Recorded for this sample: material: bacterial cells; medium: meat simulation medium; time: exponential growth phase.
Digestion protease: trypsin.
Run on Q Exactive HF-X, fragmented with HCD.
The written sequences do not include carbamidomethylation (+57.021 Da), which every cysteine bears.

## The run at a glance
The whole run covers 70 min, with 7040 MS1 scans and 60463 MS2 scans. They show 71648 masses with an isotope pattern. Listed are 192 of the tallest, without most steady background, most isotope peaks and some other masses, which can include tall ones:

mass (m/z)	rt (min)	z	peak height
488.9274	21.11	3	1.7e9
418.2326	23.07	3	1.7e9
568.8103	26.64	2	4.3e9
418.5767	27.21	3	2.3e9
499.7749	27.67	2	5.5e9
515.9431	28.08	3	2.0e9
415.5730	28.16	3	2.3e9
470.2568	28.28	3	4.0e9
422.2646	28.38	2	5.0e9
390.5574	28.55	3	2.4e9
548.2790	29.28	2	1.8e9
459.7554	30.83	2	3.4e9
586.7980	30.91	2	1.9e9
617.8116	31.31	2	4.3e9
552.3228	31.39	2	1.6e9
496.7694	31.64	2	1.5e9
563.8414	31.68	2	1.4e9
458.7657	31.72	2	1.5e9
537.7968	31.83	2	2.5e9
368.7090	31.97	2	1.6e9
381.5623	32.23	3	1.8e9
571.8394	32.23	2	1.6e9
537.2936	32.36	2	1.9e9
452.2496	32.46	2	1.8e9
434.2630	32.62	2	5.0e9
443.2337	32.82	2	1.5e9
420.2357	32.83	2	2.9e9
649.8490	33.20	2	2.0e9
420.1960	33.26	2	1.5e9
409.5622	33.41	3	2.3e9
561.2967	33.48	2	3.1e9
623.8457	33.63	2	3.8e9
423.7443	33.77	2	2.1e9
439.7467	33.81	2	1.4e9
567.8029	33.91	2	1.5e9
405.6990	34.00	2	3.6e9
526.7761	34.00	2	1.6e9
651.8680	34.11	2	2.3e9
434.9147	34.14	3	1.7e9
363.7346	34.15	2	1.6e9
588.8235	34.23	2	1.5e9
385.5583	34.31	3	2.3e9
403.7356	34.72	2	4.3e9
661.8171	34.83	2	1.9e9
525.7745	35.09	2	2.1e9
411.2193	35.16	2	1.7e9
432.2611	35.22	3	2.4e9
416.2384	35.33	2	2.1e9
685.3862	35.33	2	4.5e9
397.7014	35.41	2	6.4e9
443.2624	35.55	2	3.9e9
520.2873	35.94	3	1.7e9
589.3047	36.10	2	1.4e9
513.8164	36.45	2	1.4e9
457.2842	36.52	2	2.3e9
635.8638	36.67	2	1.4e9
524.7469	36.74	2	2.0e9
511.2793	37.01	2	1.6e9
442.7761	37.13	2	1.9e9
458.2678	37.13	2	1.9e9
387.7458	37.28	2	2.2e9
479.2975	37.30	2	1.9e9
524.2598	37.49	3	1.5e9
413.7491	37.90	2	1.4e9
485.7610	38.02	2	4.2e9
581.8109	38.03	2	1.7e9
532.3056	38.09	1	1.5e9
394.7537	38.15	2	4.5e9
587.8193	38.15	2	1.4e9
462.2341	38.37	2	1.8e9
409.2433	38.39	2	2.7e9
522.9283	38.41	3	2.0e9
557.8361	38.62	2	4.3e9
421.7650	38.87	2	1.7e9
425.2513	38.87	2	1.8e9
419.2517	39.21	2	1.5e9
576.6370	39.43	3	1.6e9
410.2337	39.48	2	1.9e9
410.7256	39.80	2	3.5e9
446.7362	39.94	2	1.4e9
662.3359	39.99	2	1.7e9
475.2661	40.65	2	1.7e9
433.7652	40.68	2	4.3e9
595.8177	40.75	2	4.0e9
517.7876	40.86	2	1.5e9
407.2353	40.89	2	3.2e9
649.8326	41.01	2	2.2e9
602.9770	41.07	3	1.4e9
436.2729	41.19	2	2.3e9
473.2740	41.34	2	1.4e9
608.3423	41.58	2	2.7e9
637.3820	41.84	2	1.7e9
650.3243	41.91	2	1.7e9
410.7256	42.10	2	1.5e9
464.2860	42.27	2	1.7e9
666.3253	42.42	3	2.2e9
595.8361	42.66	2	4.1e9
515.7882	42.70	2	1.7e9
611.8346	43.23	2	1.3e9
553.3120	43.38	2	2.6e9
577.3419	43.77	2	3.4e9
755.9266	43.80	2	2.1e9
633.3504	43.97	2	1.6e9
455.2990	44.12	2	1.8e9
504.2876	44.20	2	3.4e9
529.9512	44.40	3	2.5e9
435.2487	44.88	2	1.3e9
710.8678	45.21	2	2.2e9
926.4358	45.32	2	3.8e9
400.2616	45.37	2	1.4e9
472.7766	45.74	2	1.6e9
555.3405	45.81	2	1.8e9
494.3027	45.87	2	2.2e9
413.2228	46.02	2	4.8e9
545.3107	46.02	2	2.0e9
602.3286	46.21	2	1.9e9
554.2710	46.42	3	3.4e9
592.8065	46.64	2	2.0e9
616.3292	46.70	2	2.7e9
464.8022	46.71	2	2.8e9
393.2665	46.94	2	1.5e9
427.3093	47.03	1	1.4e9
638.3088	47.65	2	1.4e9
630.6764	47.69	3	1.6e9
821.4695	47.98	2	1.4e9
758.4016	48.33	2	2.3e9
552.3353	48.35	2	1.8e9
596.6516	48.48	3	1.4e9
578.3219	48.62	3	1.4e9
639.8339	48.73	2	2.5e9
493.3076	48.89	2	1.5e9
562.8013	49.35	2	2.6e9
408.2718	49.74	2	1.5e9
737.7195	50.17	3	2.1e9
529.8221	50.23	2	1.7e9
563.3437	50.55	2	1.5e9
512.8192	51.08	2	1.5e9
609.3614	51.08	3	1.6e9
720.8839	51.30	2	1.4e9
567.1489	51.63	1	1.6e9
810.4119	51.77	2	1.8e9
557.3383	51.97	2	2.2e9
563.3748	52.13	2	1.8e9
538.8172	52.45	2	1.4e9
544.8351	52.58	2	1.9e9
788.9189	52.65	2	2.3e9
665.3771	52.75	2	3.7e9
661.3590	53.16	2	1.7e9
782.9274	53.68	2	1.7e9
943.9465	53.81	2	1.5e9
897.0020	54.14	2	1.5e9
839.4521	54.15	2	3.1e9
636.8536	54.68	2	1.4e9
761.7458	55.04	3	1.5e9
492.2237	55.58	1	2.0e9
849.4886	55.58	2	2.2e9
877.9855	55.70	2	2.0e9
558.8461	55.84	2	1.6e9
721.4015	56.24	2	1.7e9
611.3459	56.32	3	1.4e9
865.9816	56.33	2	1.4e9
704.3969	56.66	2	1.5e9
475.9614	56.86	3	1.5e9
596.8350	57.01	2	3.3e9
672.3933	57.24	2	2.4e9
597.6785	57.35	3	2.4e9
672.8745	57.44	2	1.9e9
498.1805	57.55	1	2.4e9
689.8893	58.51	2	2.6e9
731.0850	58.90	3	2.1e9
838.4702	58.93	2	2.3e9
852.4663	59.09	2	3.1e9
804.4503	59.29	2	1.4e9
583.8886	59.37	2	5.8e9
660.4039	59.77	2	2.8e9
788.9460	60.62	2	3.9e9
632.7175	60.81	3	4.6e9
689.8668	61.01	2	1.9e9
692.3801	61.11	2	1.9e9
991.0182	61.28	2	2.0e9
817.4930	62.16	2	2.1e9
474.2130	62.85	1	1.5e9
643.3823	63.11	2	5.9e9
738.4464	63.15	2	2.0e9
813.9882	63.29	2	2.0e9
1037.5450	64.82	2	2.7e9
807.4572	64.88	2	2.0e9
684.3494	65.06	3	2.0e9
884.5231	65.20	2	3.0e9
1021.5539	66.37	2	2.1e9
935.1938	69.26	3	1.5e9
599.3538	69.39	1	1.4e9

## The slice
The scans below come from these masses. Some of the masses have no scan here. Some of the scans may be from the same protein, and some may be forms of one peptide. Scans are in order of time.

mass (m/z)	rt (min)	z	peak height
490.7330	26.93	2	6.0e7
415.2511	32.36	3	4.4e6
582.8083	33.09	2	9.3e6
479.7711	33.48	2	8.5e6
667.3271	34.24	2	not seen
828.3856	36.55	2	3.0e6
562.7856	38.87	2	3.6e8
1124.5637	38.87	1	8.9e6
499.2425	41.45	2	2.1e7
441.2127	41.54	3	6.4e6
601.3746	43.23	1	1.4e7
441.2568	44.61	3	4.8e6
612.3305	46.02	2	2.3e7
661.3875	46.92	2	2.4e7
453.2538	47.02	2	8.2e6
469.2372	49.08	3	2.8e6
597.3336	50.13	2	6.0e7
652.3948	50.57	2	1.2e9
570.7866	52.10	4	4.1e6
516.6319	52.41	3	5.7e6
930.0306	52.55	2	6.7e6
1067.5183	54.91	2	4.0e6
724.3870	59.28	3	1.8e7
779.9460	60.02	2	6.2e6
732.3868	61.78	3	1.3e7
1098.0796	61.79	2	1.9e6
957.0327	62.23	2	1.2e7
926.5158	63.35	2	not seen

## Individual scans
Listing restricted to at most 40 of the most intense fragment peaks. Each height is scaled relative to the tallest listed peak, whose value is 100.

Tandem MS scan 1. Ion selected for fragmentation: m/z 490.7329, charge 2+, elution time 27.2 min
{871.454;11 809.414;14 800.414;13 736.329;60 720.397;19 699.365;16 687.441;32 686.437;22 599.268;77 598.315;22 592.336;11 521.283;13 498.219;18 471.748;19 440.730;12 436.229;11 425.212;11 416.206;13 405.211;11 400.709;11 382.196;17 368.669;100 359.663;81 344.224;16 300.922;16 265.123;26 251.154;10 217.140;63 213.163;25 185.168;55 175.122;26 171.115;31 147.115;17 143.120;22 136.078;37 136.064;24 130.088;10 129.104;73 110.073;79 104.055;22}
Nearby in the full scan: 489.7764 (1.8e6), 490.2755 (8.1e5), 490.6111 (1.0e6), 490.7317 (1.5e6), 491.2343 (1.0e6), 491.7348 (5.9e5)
Peptide call: MLHTCYR
Probability: 99%
From: Aldoketomutase (CNY62_04295, A0A1D2L2M7)
Fragment matches:
{871.454;11 [?] 809.414;14 [?] 800.414;13 [?] 736.329;60 [y5] 720.397;19 [?] 699.365;16 [?] 687.441;32 [?] 686.437;22 [?] 599.268;77 [y4] 598.315;22 [?] 592.336;11 [?] 521.283;13 [?] 498.219;18 [y3] 471.748;19 [?] 440.730;12 [?] 436.229;11 [?] 425.212;11 [y6(2+)] 416.206;13 [y6-H2O(2+)] 405.211;11 [?] 400.709;11 [?] 382.196;17 [b3] 368.669;100 [y5(2+)] 359.663;81 [y5-H2O(2+)] 344.224;16 [?] 300.922;16 [?] 265.123;26 [?] 251.154;10 [int(LH)] 217.140;63 [a2] 213.163;25 [?] 185.168;55 [?] 175.122;26 [y1] 171.115;31 [?] 147.115;17 [?] 143.120;22 [?] 136.078;37 [imm Y] 136.064;24 [?] 130.088;10 [?] 129.104;73 [?] 110.073;79 [imm H] 104.055;22 [imm M]}

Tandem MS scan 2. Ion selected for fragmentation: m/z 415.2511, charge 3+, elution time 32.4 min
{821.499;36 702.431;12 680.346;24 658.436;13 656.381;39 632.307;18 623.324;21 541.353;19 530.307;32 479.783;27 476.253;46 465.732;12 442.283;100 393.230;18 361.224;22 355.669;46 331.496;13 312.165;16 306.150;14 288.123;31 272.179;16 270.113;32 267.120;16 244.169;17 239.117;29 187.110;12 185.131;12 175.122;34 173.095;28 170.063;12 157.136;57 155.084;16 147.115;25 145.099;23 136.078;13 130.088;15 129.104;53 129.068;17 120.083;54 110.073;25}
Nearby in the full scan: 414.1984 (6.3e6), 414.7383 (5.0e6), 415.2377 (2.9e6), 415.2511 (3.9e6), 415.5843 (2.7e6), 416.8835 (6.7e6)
Peptide call: AITHYEIIKR
Probability: 99%
From: RNA pseudouridylate synthase (BTBSAS_90089, A0A1D2LPP1)
Fragment matches:
{821.499;36 [y6] 702.431;12 [?] 680.346;24 [?] 658.436;13 [y5] 656.381;39 [?] 632.307;18 [?] 623.324;21 [?] 541.353;19 [?] 530.307;32 [y8(2+)] 479.783;27 [y7(2+)] 476.253;46 [?] 465.732;12 [?] 442.283;100 [?] 393.230;18 [?] 361.224;22 [?] 355.669;46 [?] 331.496;13 [?] 312.165;16 [?] 306.150;14 [?] 288.123;31 [?] 272.179;16 [?] 270.113;32 [?] 267.120;16 [?] 244.169;17 [?] 239.117;29 [?] 187.110;12 [?] 185.131;12 [b2] 175.122;34 [y1] 173.095;28 [?] 170.063;12 [?] 157.136;57 [a2] 155.084;16 [?] 147.115;25 [?] 145.099;23 [?] 136.078;13 [imm Y] 130.088;15 [?] 129.104;53 [?] 129.068;17 [?] 120.083;54 [?] 110.073;25 [imm H]}

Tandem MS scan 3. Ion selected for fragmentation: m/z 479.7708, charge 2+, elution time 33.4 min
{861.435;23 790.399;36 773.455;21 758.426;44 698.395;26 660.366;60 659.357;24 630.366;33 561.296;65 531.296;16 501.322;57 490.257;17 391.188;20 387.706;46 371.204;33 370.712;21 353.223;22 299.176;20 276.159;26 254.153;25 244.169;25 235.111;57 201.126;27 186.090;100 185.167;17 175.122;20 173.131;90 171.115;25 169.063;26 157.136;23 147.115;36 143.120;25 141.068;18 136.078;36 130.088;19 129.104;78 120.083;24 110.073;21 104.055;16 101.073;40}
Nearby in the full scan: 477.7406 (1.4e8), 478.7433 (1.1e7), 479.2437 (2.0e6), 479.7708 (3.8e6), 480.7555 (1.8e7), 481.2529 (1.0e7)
Peptide call: ANIVAVDEK
Probability: 99%
From: 3-dehydroquinate synthase (aroB, A0A1D2LLQ3)
Fragment matches:
{861.435;23 [?] 790.399;36 [?] 773.455;21 [y7] 758.426;44 [?] 698.395;26 [?] 660.366;60 [y6] 659.357;24 [?] 630.366;33 [?] 561.296;65 [y5] 531.296;16 [?] 501.322;57 [?] 490.257;17 [y4] 391.188;20 [y3] 387.706;46 [?] 371.204;33 [?] 370.712;21 [?] 353.223;22 [?] 299.176;20 [b3] 276.159;26 [y2] 254.153;25 [?] 244.169;25 [?] 235.111;57 [?] 201.126;27 [?] 186.090;100 [b2] 185.167;17 [?] 175.122;20 [?] 173.131;90 [?] 171.115;25 [?] 169.063;26 [b2-NH3] 157.136;23 [?] 147.115;36 [y1] 143.120;25 [?] 141.068;18 [?] 136.078;36 [?] 130.088;19 [y1-NH3] 129.104;78 [y1-H2O] 120.083;24 [?] 110.073;21 [?] 104.055;16 [?] 101.073;40 [?]}

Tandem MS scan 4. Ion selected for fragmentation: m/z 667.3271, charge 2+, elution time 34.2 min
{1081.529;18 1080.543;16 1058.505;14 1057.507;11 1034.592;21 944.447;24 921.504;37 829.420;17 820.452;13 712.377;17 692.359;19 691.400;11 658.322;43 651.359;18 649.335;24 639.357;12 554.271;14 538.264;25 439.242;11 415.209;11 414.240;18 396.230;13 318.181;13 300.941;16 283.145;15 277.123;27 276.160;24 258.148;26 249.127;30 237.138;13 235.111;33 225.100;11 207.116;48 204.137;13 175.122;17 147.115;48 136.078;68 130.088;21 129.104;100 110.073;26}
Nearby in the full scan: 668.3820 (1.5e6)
Peptide call: EFIDHSSIEEK
Probability: 99%
From: DNA protection during starvation protein (dps, A0A2X0QGW3)
Fragment matches:
{1081.529;18 [?] 1080.543;16 [?] 1058.505;14 [b9] 1057.507;11 [?] 1034.592;21 [?] 944.447;24 [y8] 921.504;37 [?] 829.420;17 [y7] 820.452;13 [?] 712.377;17 [?] 692.359;19 [y6] 691.400;11 [?] 658.322;43 [prec-H2O(2+)] 651.359;18 [?] 649.335;24 [?] 639.357;12 [?] 554.271;14 [?] 538.264;25 [?] 439.242;11 [?] 415.209;11 [y7(2+)] 414.240;18 [?] 396.230;13 [?] 318.181;13 [?] 300.941;16 [?] 283.145;15 [?] 277.123;27 [b2] 276.160;24 [y2] 258.148;26 [y2-H2O] 249.127;30 [a2] 237.138;13 [?] 235.111;33 [?] 225.100;11 [?] 207.116;48 [?] 204.137;13 [?] 175.122;17 [?] 147.115;48 [y1] 136.078;68 [?] 130.088;21 [y1-NH3] 129.104;100 [y1-H2O] 110.073;26 [imm H]}

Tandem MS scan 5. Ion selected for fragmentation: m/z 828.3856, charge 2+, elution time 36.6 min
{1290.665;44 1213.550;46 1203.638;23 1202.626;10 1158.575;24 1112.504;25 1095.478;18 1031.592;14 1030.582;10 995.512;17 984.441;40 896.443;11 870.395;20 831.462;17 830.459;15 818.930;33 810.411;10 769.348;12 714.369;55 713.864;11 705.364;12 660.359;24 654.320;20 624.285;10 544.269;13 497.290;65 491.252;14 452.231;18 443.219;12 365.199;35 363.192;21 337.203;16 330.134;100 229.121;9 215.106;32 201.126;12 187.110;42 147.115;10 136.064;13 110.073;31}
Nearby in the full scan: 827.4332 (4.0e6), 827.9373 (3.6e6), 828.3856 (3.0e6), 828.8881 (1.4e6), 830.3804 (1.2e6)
Peptide call: DVDLTQNTDYQSEK
Probability: 99%
From: Amino acid permease (CNY62_11345, A0A1D2LCL5)
Fragment matches:
{1290.665;44 [?] 1213.550;46 [y10] 1203.638;23 [?] 1202.626;10 [?] 1158.575;24 [?] 1112.504;25 [y9] 1095.478;18 [y9-NH3] 1031.592;14 [?] 1030.582;10 [?] 995.512;17 [?] 984.441;40 [y8] 896.443;11 [?] 870.395;20 [y7] 831.462;17 [?] 830.459;15 [?] 818.930;33 [?] 810.411;10 [?] 769.348;12 [y6] 714.369;55 [?] 713.864;11 [?] 705.364;12 [?] 660.359;24 [?] 654.320;20 [y5] 624.285;10 [?] 544.269;13 [b5] 497.290;65 [?] 491.252;14 [y4] 452.231;18 [?] 443.219;12 [b4] 365.199;35 [?] 363.192;21 [y3] 337.203;16 [?] 330.134;100 [b3] 229.121;9 [int(DL)] 215.106;32 [b2] 201.126;12 [int(DL-CO)] 187.110;42 [a2] 147.115;10 [y1] 136.064;13 [?] 110.073;31 [?]}

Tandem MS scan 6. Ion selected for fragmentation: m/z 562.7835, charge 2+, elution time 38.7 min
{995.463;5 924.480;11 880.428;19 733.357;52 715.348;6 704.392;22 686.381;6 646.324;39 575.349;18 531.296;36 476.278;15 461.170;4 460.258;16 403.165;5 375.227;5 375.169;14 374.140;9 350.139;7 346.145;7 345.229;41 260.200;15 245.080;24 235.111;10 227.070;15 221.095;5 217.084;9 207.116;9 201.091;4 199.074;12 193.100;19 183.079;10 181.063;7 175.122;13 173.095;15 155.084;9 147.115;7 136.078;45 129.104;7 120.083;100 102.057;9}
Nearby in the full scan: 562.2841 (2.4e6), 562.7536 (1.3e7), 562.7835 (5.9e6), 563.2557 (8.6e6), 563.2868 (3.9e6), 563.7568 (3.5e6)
Peptide call: EAGYEVTDLK
Probability: 99%
From: Aldoketomutase (CNY62_04295, A0A1D2L2M7)
Fragment matches:
{995.463;5 [?] 924.480;11 [y8] 880.428;19 [?] 733.357;52 [?] 715.348;6 [?] 704.392;22 [y6] 686.381;6 [y6-H2O] 646.324;39 [?] 575.349;18 [y5] 531.296;36 [?] 476.278;15 [y4] 461.170;4 [?] 460.258;16 [?] 403.165;5 [b4-H2O] 375.227;5 [y3] 375.169;14 [?] 374.140;9 [?] 350.139;7 [int(GYE)] 346.145;7 [?] 345.229;41 [?] 260.200;15 [y2] 245.080;24 [?] 235.111;10 [?] 227.070;15 [?] 221.095;5 [?] 217.084;9 [?] 207.116;9 [?] 201.091;4 [b2] 199.074;12 [?] 193.100;19 [?] 183.079;10 [b2-H2O] 181.063;7 [?] 175.122;13 [?] 173.095;15 [a2] 155.084;9 [?] 147.115;7 [y1] 136.078;45 [imm Y] 129.104;7 [y1-H2O] 120.083;100 [?] 102.057;9 [a1]}
Probable second peptide in the scan: EDFSDADGLR (2+), giving 175.122 [y1] | 245.080 [b2] | 345.229 [y3] | 460.258 [y4] | 531.296 [y5] | 646.324 [y6] | 733.357 [y7] | 880.428 [y8] | 995.463 [y9]

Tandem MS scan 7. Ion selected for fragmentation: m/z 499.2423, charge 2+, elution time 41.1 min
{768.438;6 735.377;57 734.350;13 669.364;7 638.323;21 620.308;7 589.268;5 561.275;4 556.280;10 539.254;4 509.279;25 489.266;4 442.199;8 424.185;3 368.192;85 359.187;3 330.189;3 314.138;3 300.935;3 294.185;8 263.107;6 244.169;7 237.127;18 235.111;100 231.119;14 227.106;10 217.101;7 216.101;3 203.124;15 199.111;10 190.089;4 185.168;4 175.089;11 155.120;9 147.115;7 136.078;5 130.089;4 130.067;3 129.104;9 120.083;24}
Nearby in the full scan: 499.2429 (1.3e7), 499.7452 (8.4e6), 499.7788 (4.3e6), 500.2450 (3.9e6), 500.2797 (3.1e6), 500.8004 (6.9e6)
Peptide call: DFPESQFK
Probability: 99%
From: Aldoketomutase (CNY62_04295, A0A1D2L2M7)
Fragment matches:
{768.438;6 [?] 735.377;57 [y6] 734.350;13 [?] 669.364;7 [?] 638.323;21 [y5] 620.308;7 [y5-H2O] 589.268;5 [int(PESQF)] 561.275;4 [?] 556.280;10 [?] 539.254;4 [?] 509.279;25 [y4] 489.266;4 [?] 442.199;8 [int(PESQ)] 424.185;3 [?] 368.192;85 [y6(2+)] 359.187;3 [y6-H2O(2+)] 330.189;3 [?] 314.138;3 [int(PES)] 300.935;3 [?] 294.185;8 [y2] 263.107;6 [b2] 244.169;7 [?] 237.127;18 [?] 235.111;100 [a2] 231.119;14 [?] 227.106;10 [int(PE)] 217.101;7 [?] 216.101;3 [int(SQ)] 203.124;15 [?] 199.111;10 [int(PE-CO)] 190.089;4 [?] 185.168;4 [?] 175.089;11 [?] 155.120;9 [?] 147.115;7 [y1] 136.078;5 [?] 130.089;4 [y1-NH3] 130.067;3 [?] 129.104;9 [y1-H2O] 120.083;24 [imm F]}

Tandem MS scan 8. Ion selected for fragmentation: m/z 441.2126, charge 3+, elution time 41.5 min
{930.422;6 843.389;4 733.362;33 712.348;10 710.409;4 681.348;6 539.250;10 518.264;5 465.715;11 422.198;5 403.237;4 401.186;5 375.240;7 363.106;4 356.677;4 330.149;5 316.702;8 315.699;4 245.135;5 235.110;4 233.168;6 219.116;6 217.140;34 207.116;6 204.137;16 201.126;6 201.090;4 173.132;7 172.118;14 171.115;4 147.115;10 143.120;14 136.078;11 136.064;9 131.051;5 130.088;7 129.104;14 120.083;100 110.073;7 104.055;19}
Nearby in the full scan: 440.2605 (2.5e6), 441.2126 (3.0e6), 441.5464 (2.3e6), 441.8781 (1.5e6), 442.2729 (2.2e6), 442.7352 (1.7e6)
Peptide call: MLFSMGHDGAAGK
Probability: 99%
From: Amino acid permease (CNY62_11345, A0A1D2LCL5)
Fragment matches:
{930.422;6 [y10] 843.389;4 [y9] 733.362;33 [?] 712.348;10 [y8] 710.409;4 [?] 681.348;6 [?] 539.250;10 [y11(2+)] 518.264;5 [y6] 465.715;11 [y10(2+)] 422.198;5 [y9(2+)] 403.237;4 [y5] 401.186;5 [?] 375.240;7 [?] 363.106;4 [?] 356.677;4 [y8(2+)] 330.149;5 [?] 316.702;8 [?] 315.699;4 [?] 245.135;5 [b2] 235.110;4 [int(FS)] 233.168;6 [?] 219.116;6 [?] 217.140;34 [a2] 207.116;6 [int(FS-CO)] 204.137;16 [y2] 201.126;6 [?] 201.090;4 [?] 173.132;7 [?] 172.118;14 [?] 171.115;4 [?] 147.115;10 [y1] 143.120;14 [?] 136.078;11 [?] 136.064;9 [?] 131.051;5 [?] 130.088;7 [y1-NH3] 129.104;14 [y1-H2O] 120.083;100 [imm F] 110.073;7 [imm H] 104.055;19 [imm M]}

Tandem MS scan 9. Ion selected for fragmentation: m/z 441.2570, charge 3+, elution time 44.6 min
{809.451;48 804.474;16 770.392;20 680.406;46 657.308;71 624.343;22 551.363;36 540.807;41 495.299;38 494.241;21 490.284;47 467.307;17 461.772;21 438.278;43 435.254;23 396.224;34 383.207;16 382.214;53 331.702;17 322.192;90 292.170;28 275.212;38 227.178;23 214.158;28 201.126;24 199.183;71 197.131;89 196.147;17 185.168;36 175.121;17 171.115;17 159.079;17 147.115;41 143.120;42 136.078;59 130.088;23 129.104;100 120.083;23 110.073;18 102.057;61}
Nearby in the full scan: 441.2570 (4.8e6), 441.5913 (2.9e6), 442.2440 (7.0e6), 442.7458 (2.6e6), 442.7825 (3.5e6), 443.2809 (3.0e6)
Peptide call: QLTGLEELYKK
Probability: 99%
From: Glutathione peroxidase (gpo, A0A2X0QM73)
Fragment matches:
{809.451;48 [y6] 804.474;16 [?] 770.392;20 [?] 680.406;46 [y5] 657.308;71 [?] 624.343;22 [b6-H2O] 551.363;36 [y4] 540.807;41 [y9(2+)] 495.299;38 [b5-H2O] 494.241;21 [?] 490.284;47 [y8(2+)] 467.307;17 [?] 461.772;21 [y7(2+)] 438.278;43 [y3] 435.254;23 [prec-H2O(3+)] 396.224;34 [y6-H2O(2+)] 383.207;16 [?] 382.214;53 [b4-H2O] 331.702;17 [y5-H2O(2+)] 322.192;90 [?] 292.170;28 [int(YK)] 275.212;38 [y2] 227.178;23 [?] 214.158;28 [a2] 201.126;24 [?] 199.183;71 [?] 197.131;89 [?] 196.147;17 [?] 185.168;36 [?] 175.121;17 [?] 171.115;17 [int(GL)] 159.079;17 [int(TG)] 147.115;41 [y1] 143.120;42 [int(GL-CO)] 136.078;59 [imm Y] 130.088;23 [y1-NH3] 129.104;100 [y1-H2O] 120.083;23 [?] 110.073;18 [?] 102.057;61 [imm E]}

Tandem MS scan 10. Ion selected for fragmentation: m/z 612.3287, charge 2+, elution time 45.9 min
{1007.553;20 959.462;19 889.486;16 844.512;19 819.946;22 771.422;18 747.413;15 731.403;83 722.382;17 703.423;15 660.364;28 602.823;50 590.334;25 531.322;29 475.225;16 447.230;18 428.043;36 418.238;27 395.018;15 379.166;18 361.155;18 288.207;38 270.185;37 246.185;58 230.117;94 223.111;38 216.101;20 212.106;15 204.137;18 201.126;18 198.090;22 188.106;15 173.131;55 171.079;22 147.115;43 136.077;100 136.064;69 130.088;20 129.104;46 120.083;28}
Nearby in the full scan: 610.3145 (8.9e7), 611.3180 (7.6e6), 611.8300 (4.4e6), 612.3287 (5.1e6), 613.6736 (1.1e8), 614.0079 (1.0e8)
Peptide call: unassigned

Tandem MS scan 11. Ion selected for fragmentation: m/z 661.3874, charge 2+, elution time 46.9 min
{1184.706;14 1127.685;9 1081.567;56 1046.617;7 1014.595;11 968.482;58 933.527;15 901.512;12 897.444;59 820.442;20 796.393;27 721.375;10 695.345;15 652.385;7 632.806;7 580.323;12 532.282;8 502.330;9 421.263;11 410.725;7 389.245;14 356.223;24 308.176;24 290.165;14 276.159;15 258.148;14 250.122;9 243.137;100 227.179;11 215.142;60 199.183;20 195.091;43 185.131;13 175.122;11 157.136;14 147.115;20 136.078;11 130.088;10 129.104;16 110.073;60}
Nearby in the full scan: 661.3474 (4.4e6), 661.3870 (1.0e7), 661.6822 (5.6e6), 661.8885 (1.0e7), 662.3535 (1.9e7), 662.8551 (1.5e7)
Peptide call: HGLIADNVLLEK
Probability: 99%
From: 3-dehydroquinate synthase (aroB, A0A1D2LLQ3)
Fragment matches:
{1184.706;14 [y11] 1127.685;9 [y10] 1081.567;56 [?] 1046.617;7 [b10] 1014.595;11 [y9] 968.482;58 [?] 933.527;15 [b9] 901.512;12 [y8] 897.444;59 [?] 820.442;20 [b8] 796.393;27 [?] 721.375;10 [b7] 695.345;15 [?] 652.385;7 [prec-H2O(2+)] 632.806;7 [?] 580.323;12 [?] 532.282;8 [?] 502.330;9 [y4] 421.263;11 [b4] 410.725;7 [b8(2+)] 389.245;14 [y3] 356.223;24 [?] 308.176;24 [b3] 290.165;14 [b3-H2O] 276.159;15 [y2] 258.148;14 [y2-H2O] 250.122;9 [?] 243.137;100 [?] 227.179;11 [?] 215.142;60 [?] 199.183;20 [?] 195.091;43 [b2] 185.131;13 [?] 175.122;11 [?] 157.136;14 [?] 147.115;20 [y1] 136.078;11 [?] 130.088;10 [y1-NH3] 129.104;16 [y1-H2O] 110.073;60 [imm H]}
Probable second peptide in the scan: LELATTDEYIR (2+), giving 175.122 [y1] | 243.137 [b2] | 356.223 [b3] | 695.345 [y5] | 796.393 [y6] | 897.444 [y7] | 968.482 [y8] | 1081.567 [y9]

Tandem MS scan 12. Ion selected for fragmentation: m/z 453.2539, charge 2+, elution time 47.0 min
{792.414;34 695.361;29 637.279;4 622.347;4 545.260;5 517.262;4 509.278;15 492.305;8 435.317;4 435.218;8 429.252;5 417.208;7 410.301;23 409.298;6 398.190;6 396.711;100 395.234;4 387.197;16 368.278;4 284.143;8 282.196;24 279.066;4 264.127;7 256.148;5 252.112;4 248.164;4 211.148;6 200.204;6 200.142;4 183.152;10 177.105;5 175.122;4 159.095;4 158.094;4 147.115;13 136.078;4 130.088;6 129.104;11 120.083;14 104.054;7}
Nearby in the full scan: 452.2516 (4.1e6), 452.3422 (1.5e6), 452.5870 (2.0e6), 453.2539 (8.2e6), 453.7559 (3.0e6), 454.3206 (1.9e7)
Peptide call: IPWNFTK
Probability: 98%
From: Glutathione peroxidase (gpo, A0A2X0QM73)
Fragment matches:
{792.414;34 [y6] 695.361;29 [y5] 637.279;4 [?] 622.347;4 [?] 545.260;5 [int(PWNF)] 517.262;4 [?] 509.278;15 [y4] 492.305;8 [?] 435.317;4 [?] 435.218;8 [?] 429.252;5 [?] 417.208;7 [?] 410.301;23 [?] 409.298;6 [?] 398.190;6 [int(PWN)] 396.711;100 [y6(2+)] 395.234;4 [y3] 387.197;16 [?] 368.278;4 [?] 284.143;8 [int(PW)] 282.196;24 [?] 279.066;4 [?] 264.127;7 [?] 256.148;5 [int(PW-CO)] 252.112;4 [?] 248.164;4 [y2] 211.148;6 [b2] 200.204;6 [?] 200.142;4 [?] 183.152;10 [a2] 177.105;5 [?] 175.122;4 [?] 159.095;4 [imm W] 158.094;4 [?] 147.115;13 [y1] 136.078;4 [?] 130.088;6 [y1-NH3] 129.104;11 [y1-H2O] 120.083;14 [imm F] 104.054;7 [?]}

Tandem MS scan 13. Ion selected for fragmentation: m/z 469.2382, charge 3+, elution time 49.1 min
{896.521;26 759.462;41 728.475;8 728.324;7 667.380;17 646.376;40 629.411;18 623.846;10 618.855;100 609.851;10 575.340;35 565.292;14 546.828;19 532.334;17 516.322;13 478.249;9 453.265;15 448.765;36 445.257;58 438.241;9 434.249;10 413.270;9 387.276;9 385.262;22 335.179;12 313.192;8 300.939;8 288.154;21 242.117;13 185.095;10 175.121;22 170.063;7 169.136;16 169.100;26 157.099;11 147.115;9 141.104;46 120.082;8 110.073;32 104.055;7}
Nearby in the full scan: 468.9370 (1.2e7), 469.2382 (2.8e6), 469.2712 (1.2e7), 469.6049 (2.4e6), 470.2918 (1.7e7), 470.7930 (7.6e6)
Peptide call: WFHGEAIMVGMK
Probability: 90%
From: 3-dehydroquinate synthase (aroB, A0A1D2LLQ3)
Fragment matches:
{896.521;26 [?] 759.462;41 [?] 728.475;8 [?] 728.324;7 [b6] 667.380;17 [?] 646.376;40 [?] 629.411;18 [?] 623.846;10 [?] 618.855;100 [?] 609.851;10 [?] 575.340;35 [?] 565.292;14 [y5] 546.828;19 [?] 532.334;17 [?] 516.322;13 [?] 478.249;9 [?] 453.265;15 [?] 448.765;36 [?] 445.257;58 [?] 438.241;9 [?] 434.249;10 [y4] 413.270;9 [?] 387.276;9 [?] 385.262;22 [?] 335.179;12 [y3] 313.192;8 [?] 300.939;8 [?] 288.154;21 [?] 242.117;13 [?] 185.095;10 [?] 175.121;22 [?] 170.063;7 [?] 169.136;16 [?] 169.100;26 [?] 157.099;11 [?] 147.115;9 [y1] 141.104;46 [?] 120.082;8 [imm F] 110.073;32 [imm H] 104.055;7 [imm M]}
Probable second peptide in the scan: APSGPVHLNFPLR (3+), giving 169.100 [b2] | 175.121 [y1] | 385.262 [y3] | 532.334 [y4] | 646.376 [y5] | 759.462 [y6] | 896.521 [y7]

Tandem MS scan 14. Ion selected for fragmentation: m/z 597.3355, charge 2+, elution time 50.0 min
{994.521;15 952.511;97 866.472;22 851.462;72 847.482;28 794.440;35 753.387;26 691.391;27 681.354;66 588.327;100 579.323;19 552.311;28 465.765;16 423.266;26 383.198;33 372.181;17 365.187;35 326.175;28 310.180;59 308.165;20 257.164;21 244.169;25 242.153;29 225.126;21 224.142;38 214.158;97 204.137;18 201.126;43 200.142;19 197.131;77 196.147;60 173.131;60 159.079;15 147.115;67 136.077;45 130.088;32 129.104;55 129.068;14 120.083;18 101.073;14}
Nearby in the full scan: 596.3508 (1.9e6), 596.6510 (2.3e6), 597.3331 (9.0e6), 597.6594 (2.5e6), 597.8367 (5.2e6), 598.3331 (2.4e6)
Compared with scan 9, this peptide measures about 128.09 Da lighter. The peaks in common include that scan's y1. Shifted by that mass: scan 9's y3 to 310.180 (y2 here), y4 to 423.266 (y3 here), y5 to 552.311 (y4 here), y6 to 681.354 (y5 here).
Peptide call: QLTGLEELYK
Probability: 99%
From: Glutathione peroxidase (gpo, A0A2X0QM73)
Fragment matches:
{994.521;15 [?] 952.511;97 [y8] 866.472;22 [b8-H2O] 851.462;72 [y7] 847.482;28 [?] 794.440;35 [y6] 753.387;26 [b7-H2O] 691.391;27 [?] 681.354;66 [y5] 588.327;100 [prec-H2O(2+)] 579.323;19 [?] 552.311;28 [y4] 465.765;16 [?] 423.266;26 [y3] 383.198;33 [b4-NH3] 372.181;17 [int(LEE)] 365.187;35 [?] 326.175;28 [b3-NH3] 310.180;59 [y2] 308.165;20 [?] 257.164;21 [?] 244.169;25 [?] 242.153;29 [b2] 225.126;21 [b2-NH3] 224.142;38 [b2-H2O] 214.158;97 [a2] 204.137;18 [?] 201.126;43 [?] 200.142;19 [?] 197.131;77 [?] 196.147;60 [?] 173.131;60 [?] 159.079;15 [int(TG)] 147.115;67 [y1] 136.077;45 [imm Y] 130.088;32 [y1-NH3] 129.104;55 [y1-H2O] 129.068;14 [?] 120.083;18 [?] 101.073;14 [a1]}

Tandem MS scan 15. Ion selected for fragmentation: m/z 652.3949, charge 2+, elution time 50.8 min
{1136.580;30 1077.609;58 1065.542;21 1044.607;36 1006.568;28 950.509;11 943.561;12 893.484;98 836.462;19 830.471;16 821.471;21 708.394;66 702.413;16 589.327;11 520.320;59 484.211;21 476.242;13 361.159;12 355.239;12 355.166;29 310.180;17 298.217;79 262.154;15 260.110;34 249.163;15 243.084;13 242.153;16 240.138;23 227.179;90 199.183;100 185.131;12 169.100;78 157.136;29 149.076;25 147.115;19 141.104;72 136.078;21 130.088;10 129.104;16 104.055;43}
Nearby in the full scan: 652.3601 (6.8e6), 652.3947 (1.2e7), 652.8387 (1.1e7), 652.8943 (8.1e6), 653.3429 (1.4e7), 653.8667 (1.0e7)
Peptide call: LIAIGGAPYSTLK
Probability: 99%
From: DNA protection during starvation protein (dps, A0A2X0QGW3)
Fragment matches:
{1136.580;30 [?] 1077.609;58 [y11] 1065.542;21 [?] 1044.607;36 [?] 1006.568;28 [y10] 950.509;11 [?] 943.561;12 [?] 893.484;98 [y9] 836.462;19 [y8] 830.471;16 [?] 821.471;21 [?] 708.394;66 [?] 702.413;16 [?] 589.327;11 [?] 520.320;59 [?] 484.211;21 [?] 476.242;13 [?] 361.159;12 [?] 355.239;12 [int(IAIG)] 355.166;29 [?] 310.180;17 [?] 298.217;79 [b3] 262.154;15 [?] 260.110;34 [?] 249.163;15 [?] 243.084;13 [?] 242.153;16 [int(AIG)] 240.138;23 [?] 227.179;90 [b2] 199.183;100 [a2] 185.131;12 [int(IA)] 169.100;78 [int(AP)] 157.136;29 [int(IA-CO)] 149.076;25 [?] 147.115;19 [y1] 141.104;72 [int(AP-CO)] 136.078;21 [imm Y] 130.088;10 [y1-NH3] 129.104;16 [y1-H2O] 104.055;43 [?]}
Probable second peptide in the scan: MQTLQLIEEAK (2+), giving 260.110 [b2] | 361.159 [b3] | 476.242 [y4] | 589.327 [y5] | 702.413 [y6] | 830.471 [y7] | 943.561 [y8] | 1044.607 [y9]

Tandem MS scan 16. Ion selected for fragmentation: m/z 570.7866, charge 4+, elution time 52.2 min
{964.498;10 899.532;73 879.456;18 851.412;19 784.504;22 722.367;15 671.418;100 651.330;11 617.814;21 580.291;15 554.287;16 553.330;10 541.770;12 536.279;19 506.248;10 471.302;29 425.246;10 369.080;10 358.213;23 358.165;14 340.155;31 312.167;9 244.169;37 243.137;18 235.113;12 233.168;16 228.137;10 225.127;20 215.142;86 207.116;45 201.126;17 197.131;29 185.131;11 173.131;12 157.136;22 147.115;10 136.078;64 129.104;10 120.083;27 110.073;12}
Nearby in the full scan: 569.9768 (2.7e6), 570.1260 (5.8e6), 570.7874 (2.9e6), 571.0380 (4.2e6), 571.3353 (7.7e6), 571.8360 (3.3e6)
Peptide call: AYLNFGHTFGHAIEAAGNFSR
Probability: 90%
From: 3-dehydroquinate synthase (aroB, A0A1D2LLQ3)
Fragment matches:
{964.498;10 [y9] 899.532;73 [?] 879.456;18 [?] 851.412;19 [y8] 784.504;22 [?] 722.367;15 [y7] 671.418;100 [?] 651.330;11 [y6] 617.814;21 [?] 580.291;15 [y5] 554.287;16 [?] 553.330;10 [?] 541.770;12 [?] 536.279;19 [?] 506.248;10 [y4-NH3] 471.302;29 [?] 425.246;10 [?] 369.080;10 [?] 358.213;23 [?] 358.165;14 [?] 340.155;31 [?] 312.167;9 [?] 244.169;37 [?] 243.137;18 [?] 235.113;12 [b2] 233.168;16 [?] 228.137;10 [?] 225.127;20 [?] 215.142;86 [?] 207.116;45 [a2] 201.126;17 [?] 197.131;29 [?] 185.131;11 [?] 173.131;12 [?] 157.136;22 [?] 147.115;10 [?] 136.078;64 [imm Y] 129.104;10 [?] 120.083;27 [imm F] 110.073;12 [imm H]}
Probable second peptide in the scan: EIDLTVLNPK (2+), giving 147.115 [y1] | 243.137 [b2] | 244.169 [y2] | 358.165 [b3] | 358.213 [y3] | 471.302 [y4] | 671.418 [y6] | 784.504 [y7] | 899.532 [y8]

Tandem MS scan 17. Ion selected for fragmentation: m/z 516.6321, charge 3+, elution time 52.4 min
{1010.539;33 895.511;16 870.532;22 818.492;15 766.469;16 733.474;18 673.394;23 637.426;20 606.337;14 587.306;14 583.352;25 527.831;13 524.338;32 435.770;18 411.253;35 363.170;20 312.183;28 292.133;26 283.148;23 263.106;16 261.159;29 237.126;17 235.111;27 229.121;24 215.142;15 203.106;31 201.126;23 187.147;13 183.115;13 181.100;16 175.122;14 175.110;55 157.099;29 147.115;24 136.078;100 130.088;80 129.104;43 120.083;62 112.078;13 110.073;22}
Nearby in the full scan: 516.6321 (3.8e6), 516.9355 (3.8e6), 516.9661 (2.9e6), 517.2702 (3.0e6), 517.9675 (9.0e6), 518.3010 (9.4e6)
Peptide call: TTYQAIHFVLLNK
Probability: 99%
From: 3-dehydroquinate synthase (aroB, A0A1D2LLQ3)
Fragment matches:
{1010.539;33 [?] 895.511;16 [?] 870.532;22 [y7] 818.492;15 [?] 766.469;16 [?] 733.474;18 [y6] 673.394;23 [y11(2+)] 637.426;20 [?] 606.337;14 [?] 587.306;14 [?] 583.352;25 [y10-NH3(2+)] 527.831;13 [y9(2+)] 524.338;32 [?] 435.770;18 [y7(2+)] 411.253;35 [?] 363.170;20 [int(YQA)] 312.183;28 [?] 292.133;26 [int(YQ)] 283.148;23 [?] 263.106;16 [?] 261.159;29 [y2] 237.126;17 [?] 235.111;27 [?] 229.121;24 [?] 215.142;15 [?] 203.106;31 [b2] 201.126;23 [?] 187.147;13 [?] 183.115;13 [?] 181.100;16 [?] 175.122;14 [?] 175.110;55 [a2] 157.099;29 [?] 147.115;24 [y1] 136.078;100 [imm Y] 130.088;80 [y1-NH3] 129.104;43 [y1-H2O] 120.083;62 [imm F] 112.078;13 [?] 110.073;22 [imm H]}
Probable second peptide in the scan: IDFYDEELLVHR (3+), giving 175.122 [y1] | 229.121 [b2] | 312.183 [y2] | 411.253 [y3] | 524.338 [y4] | 637.426 [y5] | 766.469 [y6] | 895.511 [y7] | 1010.539 [y8]

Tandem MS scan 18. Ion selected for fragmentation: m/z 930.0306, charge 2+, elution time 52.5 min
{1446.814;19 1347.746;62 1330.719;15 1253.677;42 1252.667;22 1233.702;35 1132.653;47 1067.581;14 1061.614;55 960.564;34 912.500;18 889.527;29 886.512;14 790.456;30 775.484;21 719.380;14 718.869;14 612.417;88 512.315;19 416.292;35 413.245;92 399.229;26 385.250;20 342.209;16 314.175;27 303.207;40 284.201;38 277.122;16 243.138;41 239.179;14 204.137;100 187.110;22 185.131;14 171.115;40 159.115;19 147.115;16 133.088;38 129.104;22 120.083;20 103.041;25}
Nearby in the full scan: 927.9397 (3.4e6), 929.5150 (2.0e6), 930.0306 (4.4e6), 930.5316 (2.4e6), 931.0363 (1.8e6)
Peptide call: VAIEVNTATANYPVLVGK
Probability: 99%
From: 3-dehydroquinate synthase (aroB, A0A1D2LLQ3)
Fragment matches:
{1446.814;19 [y14] 1347.746;62 [y13] 1330.719;15 [y13-NH3] 1253.677;42 [?] 1252.667;22 [?] 1233.702;35 [y12] 1132.653;47 [y11] 1067.581;14 [?] 1061.614;55 [y10] 960.564;34 [y9] 912.500;18 [?] 889.527;29 [y8] 886.512;14 [?] 790.456;30 [?] 775.484;21 [y7] 719.380;14 [?] 718.869;14 [?] 612.417;88 [y6] 512.315;19 [b5] 416.292;35 [y4] 413.245;92 [b4] 399.229;26 [?] 385.250;20 [a4] 342.209;16 [int(IEV)] 314.175;27 [int(AIE)] 303.207;40 [y3] 284.201;38 [b3] 277.122;16 [?] 243.138;41 [int(IE)] 239.179;14 [?] 204.137;100 [y2] 187.110;22 [y2-NH3] 185.131;14 [int(AI)] 171.115;40 [b2] 159.115;19 [?] 147.115;16 [y1] 133.088;38 [?] 129.104;22 [y1-H2O] 120.083;20 [?] 103.041;25 [?]}

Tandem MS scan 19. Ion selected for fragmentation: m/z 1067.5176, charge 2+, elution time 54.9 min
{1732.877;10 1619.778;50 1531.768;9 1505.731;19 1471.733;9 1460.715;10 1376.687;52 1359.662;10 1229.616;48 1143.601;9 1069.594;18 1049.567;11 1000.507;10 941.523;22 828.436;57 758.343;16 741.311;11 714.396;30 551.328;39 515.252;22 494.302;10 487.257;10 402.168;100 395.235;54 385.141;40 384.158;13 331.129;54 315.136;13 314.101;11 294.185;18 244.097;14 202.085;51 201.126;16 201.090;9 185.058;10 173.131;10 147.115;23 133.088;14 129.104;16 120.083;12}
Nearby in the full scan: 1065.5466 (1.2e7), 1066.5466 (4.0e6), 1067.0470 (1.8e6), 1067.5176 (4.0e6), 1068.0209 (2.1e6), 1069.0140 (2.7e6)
Peptide call: SNEAINEFCQINYGVTFK
Probability: 99%
From: Glutathione peroxidase (gpo, A0A2X0QM73)
Fragment matches:
{1732.877;10 [?] 1619.778;50 [y13] 1531.768;9 [?] 1505.731;19 [y12] 1471.733;9 [?] 1460.715;10 [?] 1376.687;52 [y11] 1359.662;10 [y11-NH3] 1229.616;48 [y10] 1143.601;9 [?] 1069.594;18 [?] 1049.567;11 [?] 1000.507;10 [?] 941.523;22 [y8] 828.436;57 [y7] 758.343;16 [b7] 741.311;11 [b7-NH3] 714.396;30 [y6] 551.328;39 [y5] 515.252;22 [b5] 494.302;10 [y4] 487.257;10 [a5] 402.168;100 [b4] 395.235;54 [y3] 385.141;40 [b4-NH3] 384.158;13 [b4-H2O] 331.129;54 [b3] 315.136;13 [int(NEA)] 314.101;11 [b3-NH3] 294.185;18 [y2] 244.097;14 [int(NE)] 202.085;51 [b2] 201.126;16 [int(VT)] 201.090;9 [int(EA)] 185.058;10 [b2-NH3] 173.131;10 [int(VT-CO)] 147.115;23 [y1] 133.088;14 [?] 129.104;16 [y1-H2O] 120.083;12 [imm F]}

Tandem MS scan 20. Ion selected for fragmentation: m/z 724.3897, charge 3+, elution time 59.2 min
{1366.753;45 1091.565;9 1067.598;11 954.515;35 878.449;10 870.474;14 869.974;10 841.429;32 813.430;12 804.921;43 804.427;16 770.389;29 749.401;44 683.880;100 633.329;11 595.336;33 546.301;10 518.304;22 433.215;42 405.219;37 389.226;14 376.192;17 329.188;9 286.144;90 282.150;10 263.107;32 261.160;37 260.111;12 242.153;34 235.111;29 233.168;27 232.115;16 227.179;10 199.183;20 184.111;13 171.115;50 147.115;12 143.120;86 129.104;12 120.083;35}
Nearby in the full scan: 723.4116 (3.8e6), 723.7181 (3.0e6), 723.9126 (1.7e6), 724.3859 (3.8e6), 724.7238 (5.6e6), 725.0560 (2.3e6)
Peptide call: GIDFIQMPTTILAHDSAVGGK
Probability: 99%
From: 3-dehydroquinate synthase (aroB, A0A1D2LLQ3)
Fragment matches:
{1366.753;45 [y14] 1091.565;9 [?] 1067.598;11 [y11] 954.515;35 [y10] 878.449;10 [?] 870.474;14 [y17(2+) iso1] 869.974;10 [y17(2+)] 841.429;32 [y9] 813.430;12 [y16(2+)] 804.921;43 [y16-NH3(2+)] 804.427;16 [y16-H2O(2+)] 770.389;29 [y8] 749.401;44 [y15(2+)] 683.880;100 [y14(2+)] 633.329;11 [y7] 595.336;33 [?] 546.301;10 [b5] 518.304;22 [y6] 433.215;42 [b4] 405.219;37 [a4] 389.226;14 [int(FIQ)] 376.192;17 [int(IDF)] 329.188;9 [?] 286.144;90 [b3] 282.150;10 [?] 263.107;32 [int(DF)] 261.160;37 [y3] 260.111;12 [int(QM)] 242.153;34 [int(IQ)] 235.111;29 [int(DF-CO)] 233.168;27 [?] 232.115;16 [int(QM-CO)] 227.179;10 [int(IL)] 199.183;20 [int(IL-CO)] 184.111;13 [?] 171.115;50 [b2] 147.115;12 [y1] 143.120;86 [a2] 129.104;12 [y1-H2O] 120.083;35 [imm F]}

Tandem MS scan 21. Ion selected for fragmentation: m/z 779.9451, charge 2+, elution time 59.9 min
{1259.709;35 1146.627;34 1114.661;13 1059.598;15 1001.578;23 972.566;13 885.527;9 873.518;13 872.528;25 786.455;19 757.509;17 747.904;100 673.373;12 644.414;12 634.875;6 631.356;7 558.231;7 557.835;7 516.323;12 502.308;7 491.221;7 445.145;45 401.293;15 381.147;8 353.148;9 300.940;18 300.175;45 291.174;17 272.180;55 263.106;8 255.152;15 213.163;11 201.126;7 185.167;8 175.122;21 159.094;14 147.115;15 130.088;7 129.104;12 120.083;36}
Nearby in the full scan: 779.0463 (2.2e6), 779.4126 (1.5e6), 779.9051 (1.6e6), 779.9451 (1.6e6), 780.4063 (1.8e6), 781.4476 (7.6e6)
Peptide call: WLLSSSVIEQLQR
Probability: 99%
From: RNA pseudouridylate synthase (BTBSAS_90089, A0A1D2LPP1)
Fragment matches:
{1259.709;35 [y11] 1146.627;34 [y10] 1114.661;13 [?] 1059.598;15 [y9] 1001.578;23 [?] 972.566;13 [y8] 885.527;9 [y7] 873.518;13 [?] 872.528;25 [?] 786.455;19 [y6] 757.509;17 [?] 747.904;100 [?] 673.373;12 [y5] 644.414;12 [?] 634.875;6 [?] 631.356;7 [?] 558.231;7 [?] 557.835;7 [?] 516.323;12 [?] 502.308;7 [?] 491.221;7 [?] 445.145;45 [?] 401.293;15 [?] 381.147;8 [?] 353.148;9 [?] 300.940;18 [?] 300.175;45 [b2] 291.174;17 [?] 272.180;55 [a2] 263.106;8 [?] 255.152;15 [?] 213.163;11 [?] 201.126;7 [?] 185.167;8 [?] 175.122;21 [y1] 159.094;14 [imm W] 147.115;15 [?] 130.088;7 [?] 129.104;12 [?] 120.083;36 [?]}

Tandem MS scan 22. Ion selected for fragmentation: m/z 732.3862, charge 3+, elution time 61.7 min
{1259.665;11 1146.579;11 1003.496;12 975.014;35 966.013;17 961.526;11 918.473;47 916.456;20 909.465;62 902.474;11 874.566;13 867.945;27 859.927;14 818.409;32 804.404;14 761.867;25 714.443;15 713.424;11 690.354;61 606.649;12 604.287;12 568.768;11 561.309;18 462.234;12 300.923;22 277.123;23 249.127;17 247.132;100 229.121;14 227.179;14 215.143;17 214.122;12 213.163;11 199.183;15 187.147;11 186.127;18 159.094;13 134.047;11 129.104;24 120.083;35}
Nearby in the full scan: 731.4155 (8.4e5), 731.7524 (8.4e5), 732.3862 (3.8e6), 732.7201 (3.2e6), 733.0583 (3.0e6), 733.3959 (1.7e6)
Peptide call: FEGKVEPESFEKDIVTLLD
Probability: 99%
From: Glutathione peroxidase (gpo, A0A2X0QM73)
Fragment matches:
{1259.665;11 [?] 1146.579;11 [?] 1003.496;12 [b9] 975.014;35 [b17(2+)] 966.013;17 [b17-H2O(2+)] 961.526;11 [?] 918.473;47 [b16(2+)] 916.456;20 [b8] 909.465;62 [b16-H2O(2+)] 902.474;11 [?] 874.566;13 [?] 867.945;27 [b15(2+)] 859.927;14 [?] 818.409;32 [b14(2+)] 804.404;14 [?] 761.867;25 [b13(2+)] 714.443;15 [?] 713.424;11 [?] 690.354;61 [b6] 606.649;12 [?] 604.287;12 [?] 568.768;11 [?] 561.309;18 [b5] 462.234;12 [?] 300.923;22 [?] 277.123;23 [b2] 249.127;17 [a2] 247.132;100 [y2] 229.121;14 [y2-H2O] 227.179;14 [int(LL)] 215.143;17 [int(TL)] 214.122;12 [?] 213.163;11 [int(IV)] 199.183;15 [int(LL-CO)] 187.147;11 [int(TL-CO)] 186.127;18 [int(GK)] 159.094;13 [?] 134.047;11 [y1] 129.104;24 [?] 120.083;35 [imm F]}

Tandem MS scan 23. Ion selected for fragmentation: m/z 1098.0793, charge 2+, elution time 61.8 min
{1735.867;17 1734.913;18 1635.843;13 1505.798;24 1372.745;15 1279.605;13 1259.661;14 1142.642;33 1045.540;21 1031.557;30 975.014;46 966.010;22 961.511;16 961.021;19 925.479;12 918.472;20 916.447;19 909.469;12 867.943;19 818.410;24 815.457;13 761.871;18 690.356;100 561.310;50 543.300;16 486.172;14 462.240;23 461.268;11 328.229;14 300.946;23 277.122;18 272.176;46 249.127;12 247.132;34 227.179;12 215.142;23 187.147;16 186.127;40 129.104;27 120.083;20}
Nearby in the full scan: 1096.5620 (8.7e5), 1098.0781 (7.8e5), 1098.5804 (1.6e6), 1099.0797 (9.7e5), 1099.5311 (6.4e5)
Same neutral mass as scan 22, in a different charge state and at about the same time. Recurring here: scan 22's b6, b8, b13(2+), b14(2+), b15(2+), b16(2+), b17(2+) and y2.
Peptide call: FEGKVEPESFEKDIVTLLD
Probability: 99%
From: Glutathione peroxidase (gpo, A0A2X0QM73)
Fragment matches:
{1735.867;17 [?] 1734.913;18 [?] 1635.843;13 [?] 1505.798;24 [y13] 1372.745;15 [?] 1279.605;13 [b11] 1259.661;14 [?] 1142.642;33 [?] 1045.540;21 [?] 1031.557;30 [b18(2+)] 975.014;46 [b17(2+)] 966.010;22 [b17-H2O(2+)] 961.511;16 [?] 961.021;19 [?] 925.479;12 [?] 918.472;20 [b16(2+)] 916.447;19 [b8] 909.469;12 [b16-H2O(2+)] 867.943;19 [b15(2+)] 818.410;24 [b14(2+)] 815.457;13 [?] 761.871;18 [b13(2+)] 690.356;100 [b6] 561.310;50 [b5] 543.300;16 [b5-H2O] 486.172;14 [?] 462.240;23 [b4] 461.268;11 [y4] 328.229;14 [int(TLL)] 300.946;23 [?] 277.122;18 [b2] 272.176;46 [?] 249.127;12 [a2] 247.132;34 [y2] 227.179;12 [int(LL)] 215.142;23 [int(TL)] 187.147;16 [int(TL-CO)] 186.127;40 [int(GK)] 129.104;27 [?] 120.083;20 [imm F]}

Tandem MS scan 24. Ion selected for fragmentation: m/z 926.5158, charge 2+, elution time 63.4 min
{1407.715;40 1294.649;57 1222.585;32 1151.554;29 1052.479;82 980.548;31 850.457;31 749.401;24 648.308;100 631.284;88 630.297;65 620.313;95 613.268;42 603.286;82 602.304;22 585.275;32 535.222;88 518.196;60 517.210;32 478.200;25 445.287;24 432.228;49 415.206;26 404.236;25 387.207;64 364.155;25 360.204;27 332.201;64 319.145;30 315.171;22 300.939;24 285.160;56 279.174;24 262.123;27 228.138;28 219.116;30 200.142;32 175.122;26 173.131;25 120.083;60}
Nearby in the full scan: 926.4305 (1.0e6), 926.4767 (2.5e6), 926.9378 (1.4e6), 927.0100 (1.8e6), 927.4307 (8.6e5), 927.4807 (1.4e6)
Peptide call: FALLLSEEVTGLQFER
Probability: 90%
From: 3-dehydroquinate synthase (aroB, A0A1D2LLQ3)
Fragment matches:
{1407.715;40 [y12] 1294.649;57 [y11] 1222.585;32 [?] 1151.554;29 [?] 1052.479;82 [?] 980.548;31 [?] 850.457;31 [y7] 749.401;24 [y6] 648.308;100 [?] 631.284;88 [?] 630.297;65 [?] 620.313;95 [?] 613.268;42 [?] 603.286;82 [?] 602.304;22 [?] 585.275;32 [?] 535.222;88 [?] 518.196;60 [?] 517.210;32 [?] 478.200;25 [?] 445.287;24 [b4] 432.228;49 [?] 415.206;26 [?] 404.236;25 [?] 387.207;64 [?] 364.155;25 [?] 360.204;27 [?] 332.201;64 [b3] 319.145;30 [?] 315.171;22 [?] 300.939;24 [?] 285.160;56 [?] 279.174;24 [?] 262.123;27 [?] 228.138;28 [?] 219.116;30 [b2] 200.142;32 [?] 175.122;26 [y1] 173.131;25 [?] 120.083;60 [imm F]}
Probable second peptide in the scan: SLDEGQAVSFDVEDGQR (2+), giving 360.204 [y3] | 1052.479 [y9] | 1151.554 [y10] | 1222.585 [y11]

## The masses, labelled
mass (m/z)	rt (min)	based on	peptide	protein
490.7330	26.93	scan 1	MLHTCYR	Aldoketomutase (A0A1D2L2M7)
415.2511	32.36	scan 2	AITHYEIIKR	RNA pseudouridylate synthase (A0A1D2LPP1)
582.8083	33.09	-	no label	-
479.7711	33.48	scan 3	ANIVAVDEK	aroB
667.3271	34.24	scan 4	EFIDHSSIEEK	dps
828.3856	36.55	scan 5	DVDLTQNTDYQSEK	Amino acid permease (A0A1D2LCL5)
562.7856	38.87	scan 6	EAGYEVTDLK	Aldoketomutase (A0A1D2L2M7)
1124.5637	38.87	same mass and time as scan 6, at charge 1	EAGYEVTDLK	Aldoketomutase (A0A1D2L2M7)
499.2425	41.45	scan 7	DFPESQFK	Aldoketomutase (A0A1D2L2M7)
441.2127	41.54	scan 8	MLFSMGHDGAAGK	Amino acid permease (A0A1D2LCL5)
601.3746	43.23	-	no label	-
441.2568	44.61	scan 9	QLTGLEELYKK	gpo
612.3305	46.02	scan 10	no label	-
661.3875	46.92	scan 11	HGLIADNVLLEK	aroB
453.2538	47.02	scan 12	IPWNFTK	gpo
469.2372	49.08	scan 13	WFHGEAIMVGMK	aroB
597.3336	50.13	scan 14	QLTGLEELYK	gpo
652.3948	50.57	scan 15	LIAIGGAPYSTLK	dps
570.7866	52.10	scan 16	AYLNFGHTFGHAIEAAGNFSR	aroB
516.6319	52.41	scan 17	TTYQAIHFVLLNK	aroB
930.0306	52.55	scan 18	VAIEVNTATANYPVLVGK	aroB
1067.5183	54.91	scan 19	SNEAINEFCQINYGVTFK	gpo
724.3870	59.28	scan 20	GIDFIQMPTTILAHDSAVGGK	aroB
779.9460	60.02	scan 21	WLLSSSVIEQLQR	RNA pseudouridylate synthase (A0A1D2LPP1)
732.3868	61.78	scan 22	FEGKVEPESFEKDIVTLLD	gpo
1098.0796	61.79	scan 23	FEGKVEPESFEKDIVTLLD	gpo
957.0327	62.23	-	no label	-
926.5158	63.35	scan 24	FALLLSEEVTGLQFER	aroB

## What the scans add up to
- Scans 1, 6 and 7: 3 peptides of Aldoketomutase (CNY62_04295, A0A1D2L2M7). These scans cover residues 5-11, 35-42 and 94-103 of its 129 residues.
- Scans 2 and 21: 2 peptides of RNA pseudouridylate synthase (BTBSAS_90089, A0A1D2LPP1). These scans cover residues 26-38 and 203-212 of its 284 residues.
- Scans 3, 11, 13, 16, 17, 18, 20 and 24: 8 peptides of 3-dehydroquinate synthase (aroB, A0A1D2LLQ3). These scans cover residues 2-19, 123-143, 189-200, 228-236, 242-290 and 325-337 of its 359 residues.
- Scans 4 and 15: 2 peptides of DNA protection during starvation protein (dps, A0A2X0QGW3). These scans cover residues 64-87 of its 159 residues.
- Scans 5 and 8: 2 peptides of Amino acid permease (CNY62_11345, A0A1D2LCL5). These scans cover residues 313-325 and 468-481 of its 481 residues.
- Scans 9, 12, 14, 19, 22 and 23: 5 peptides of Glutathione peroxidase (gpo, A0A2X0QM73). These scans cover residues 54-64, 87-104, 132-138 and 151-169 of its 169 residues.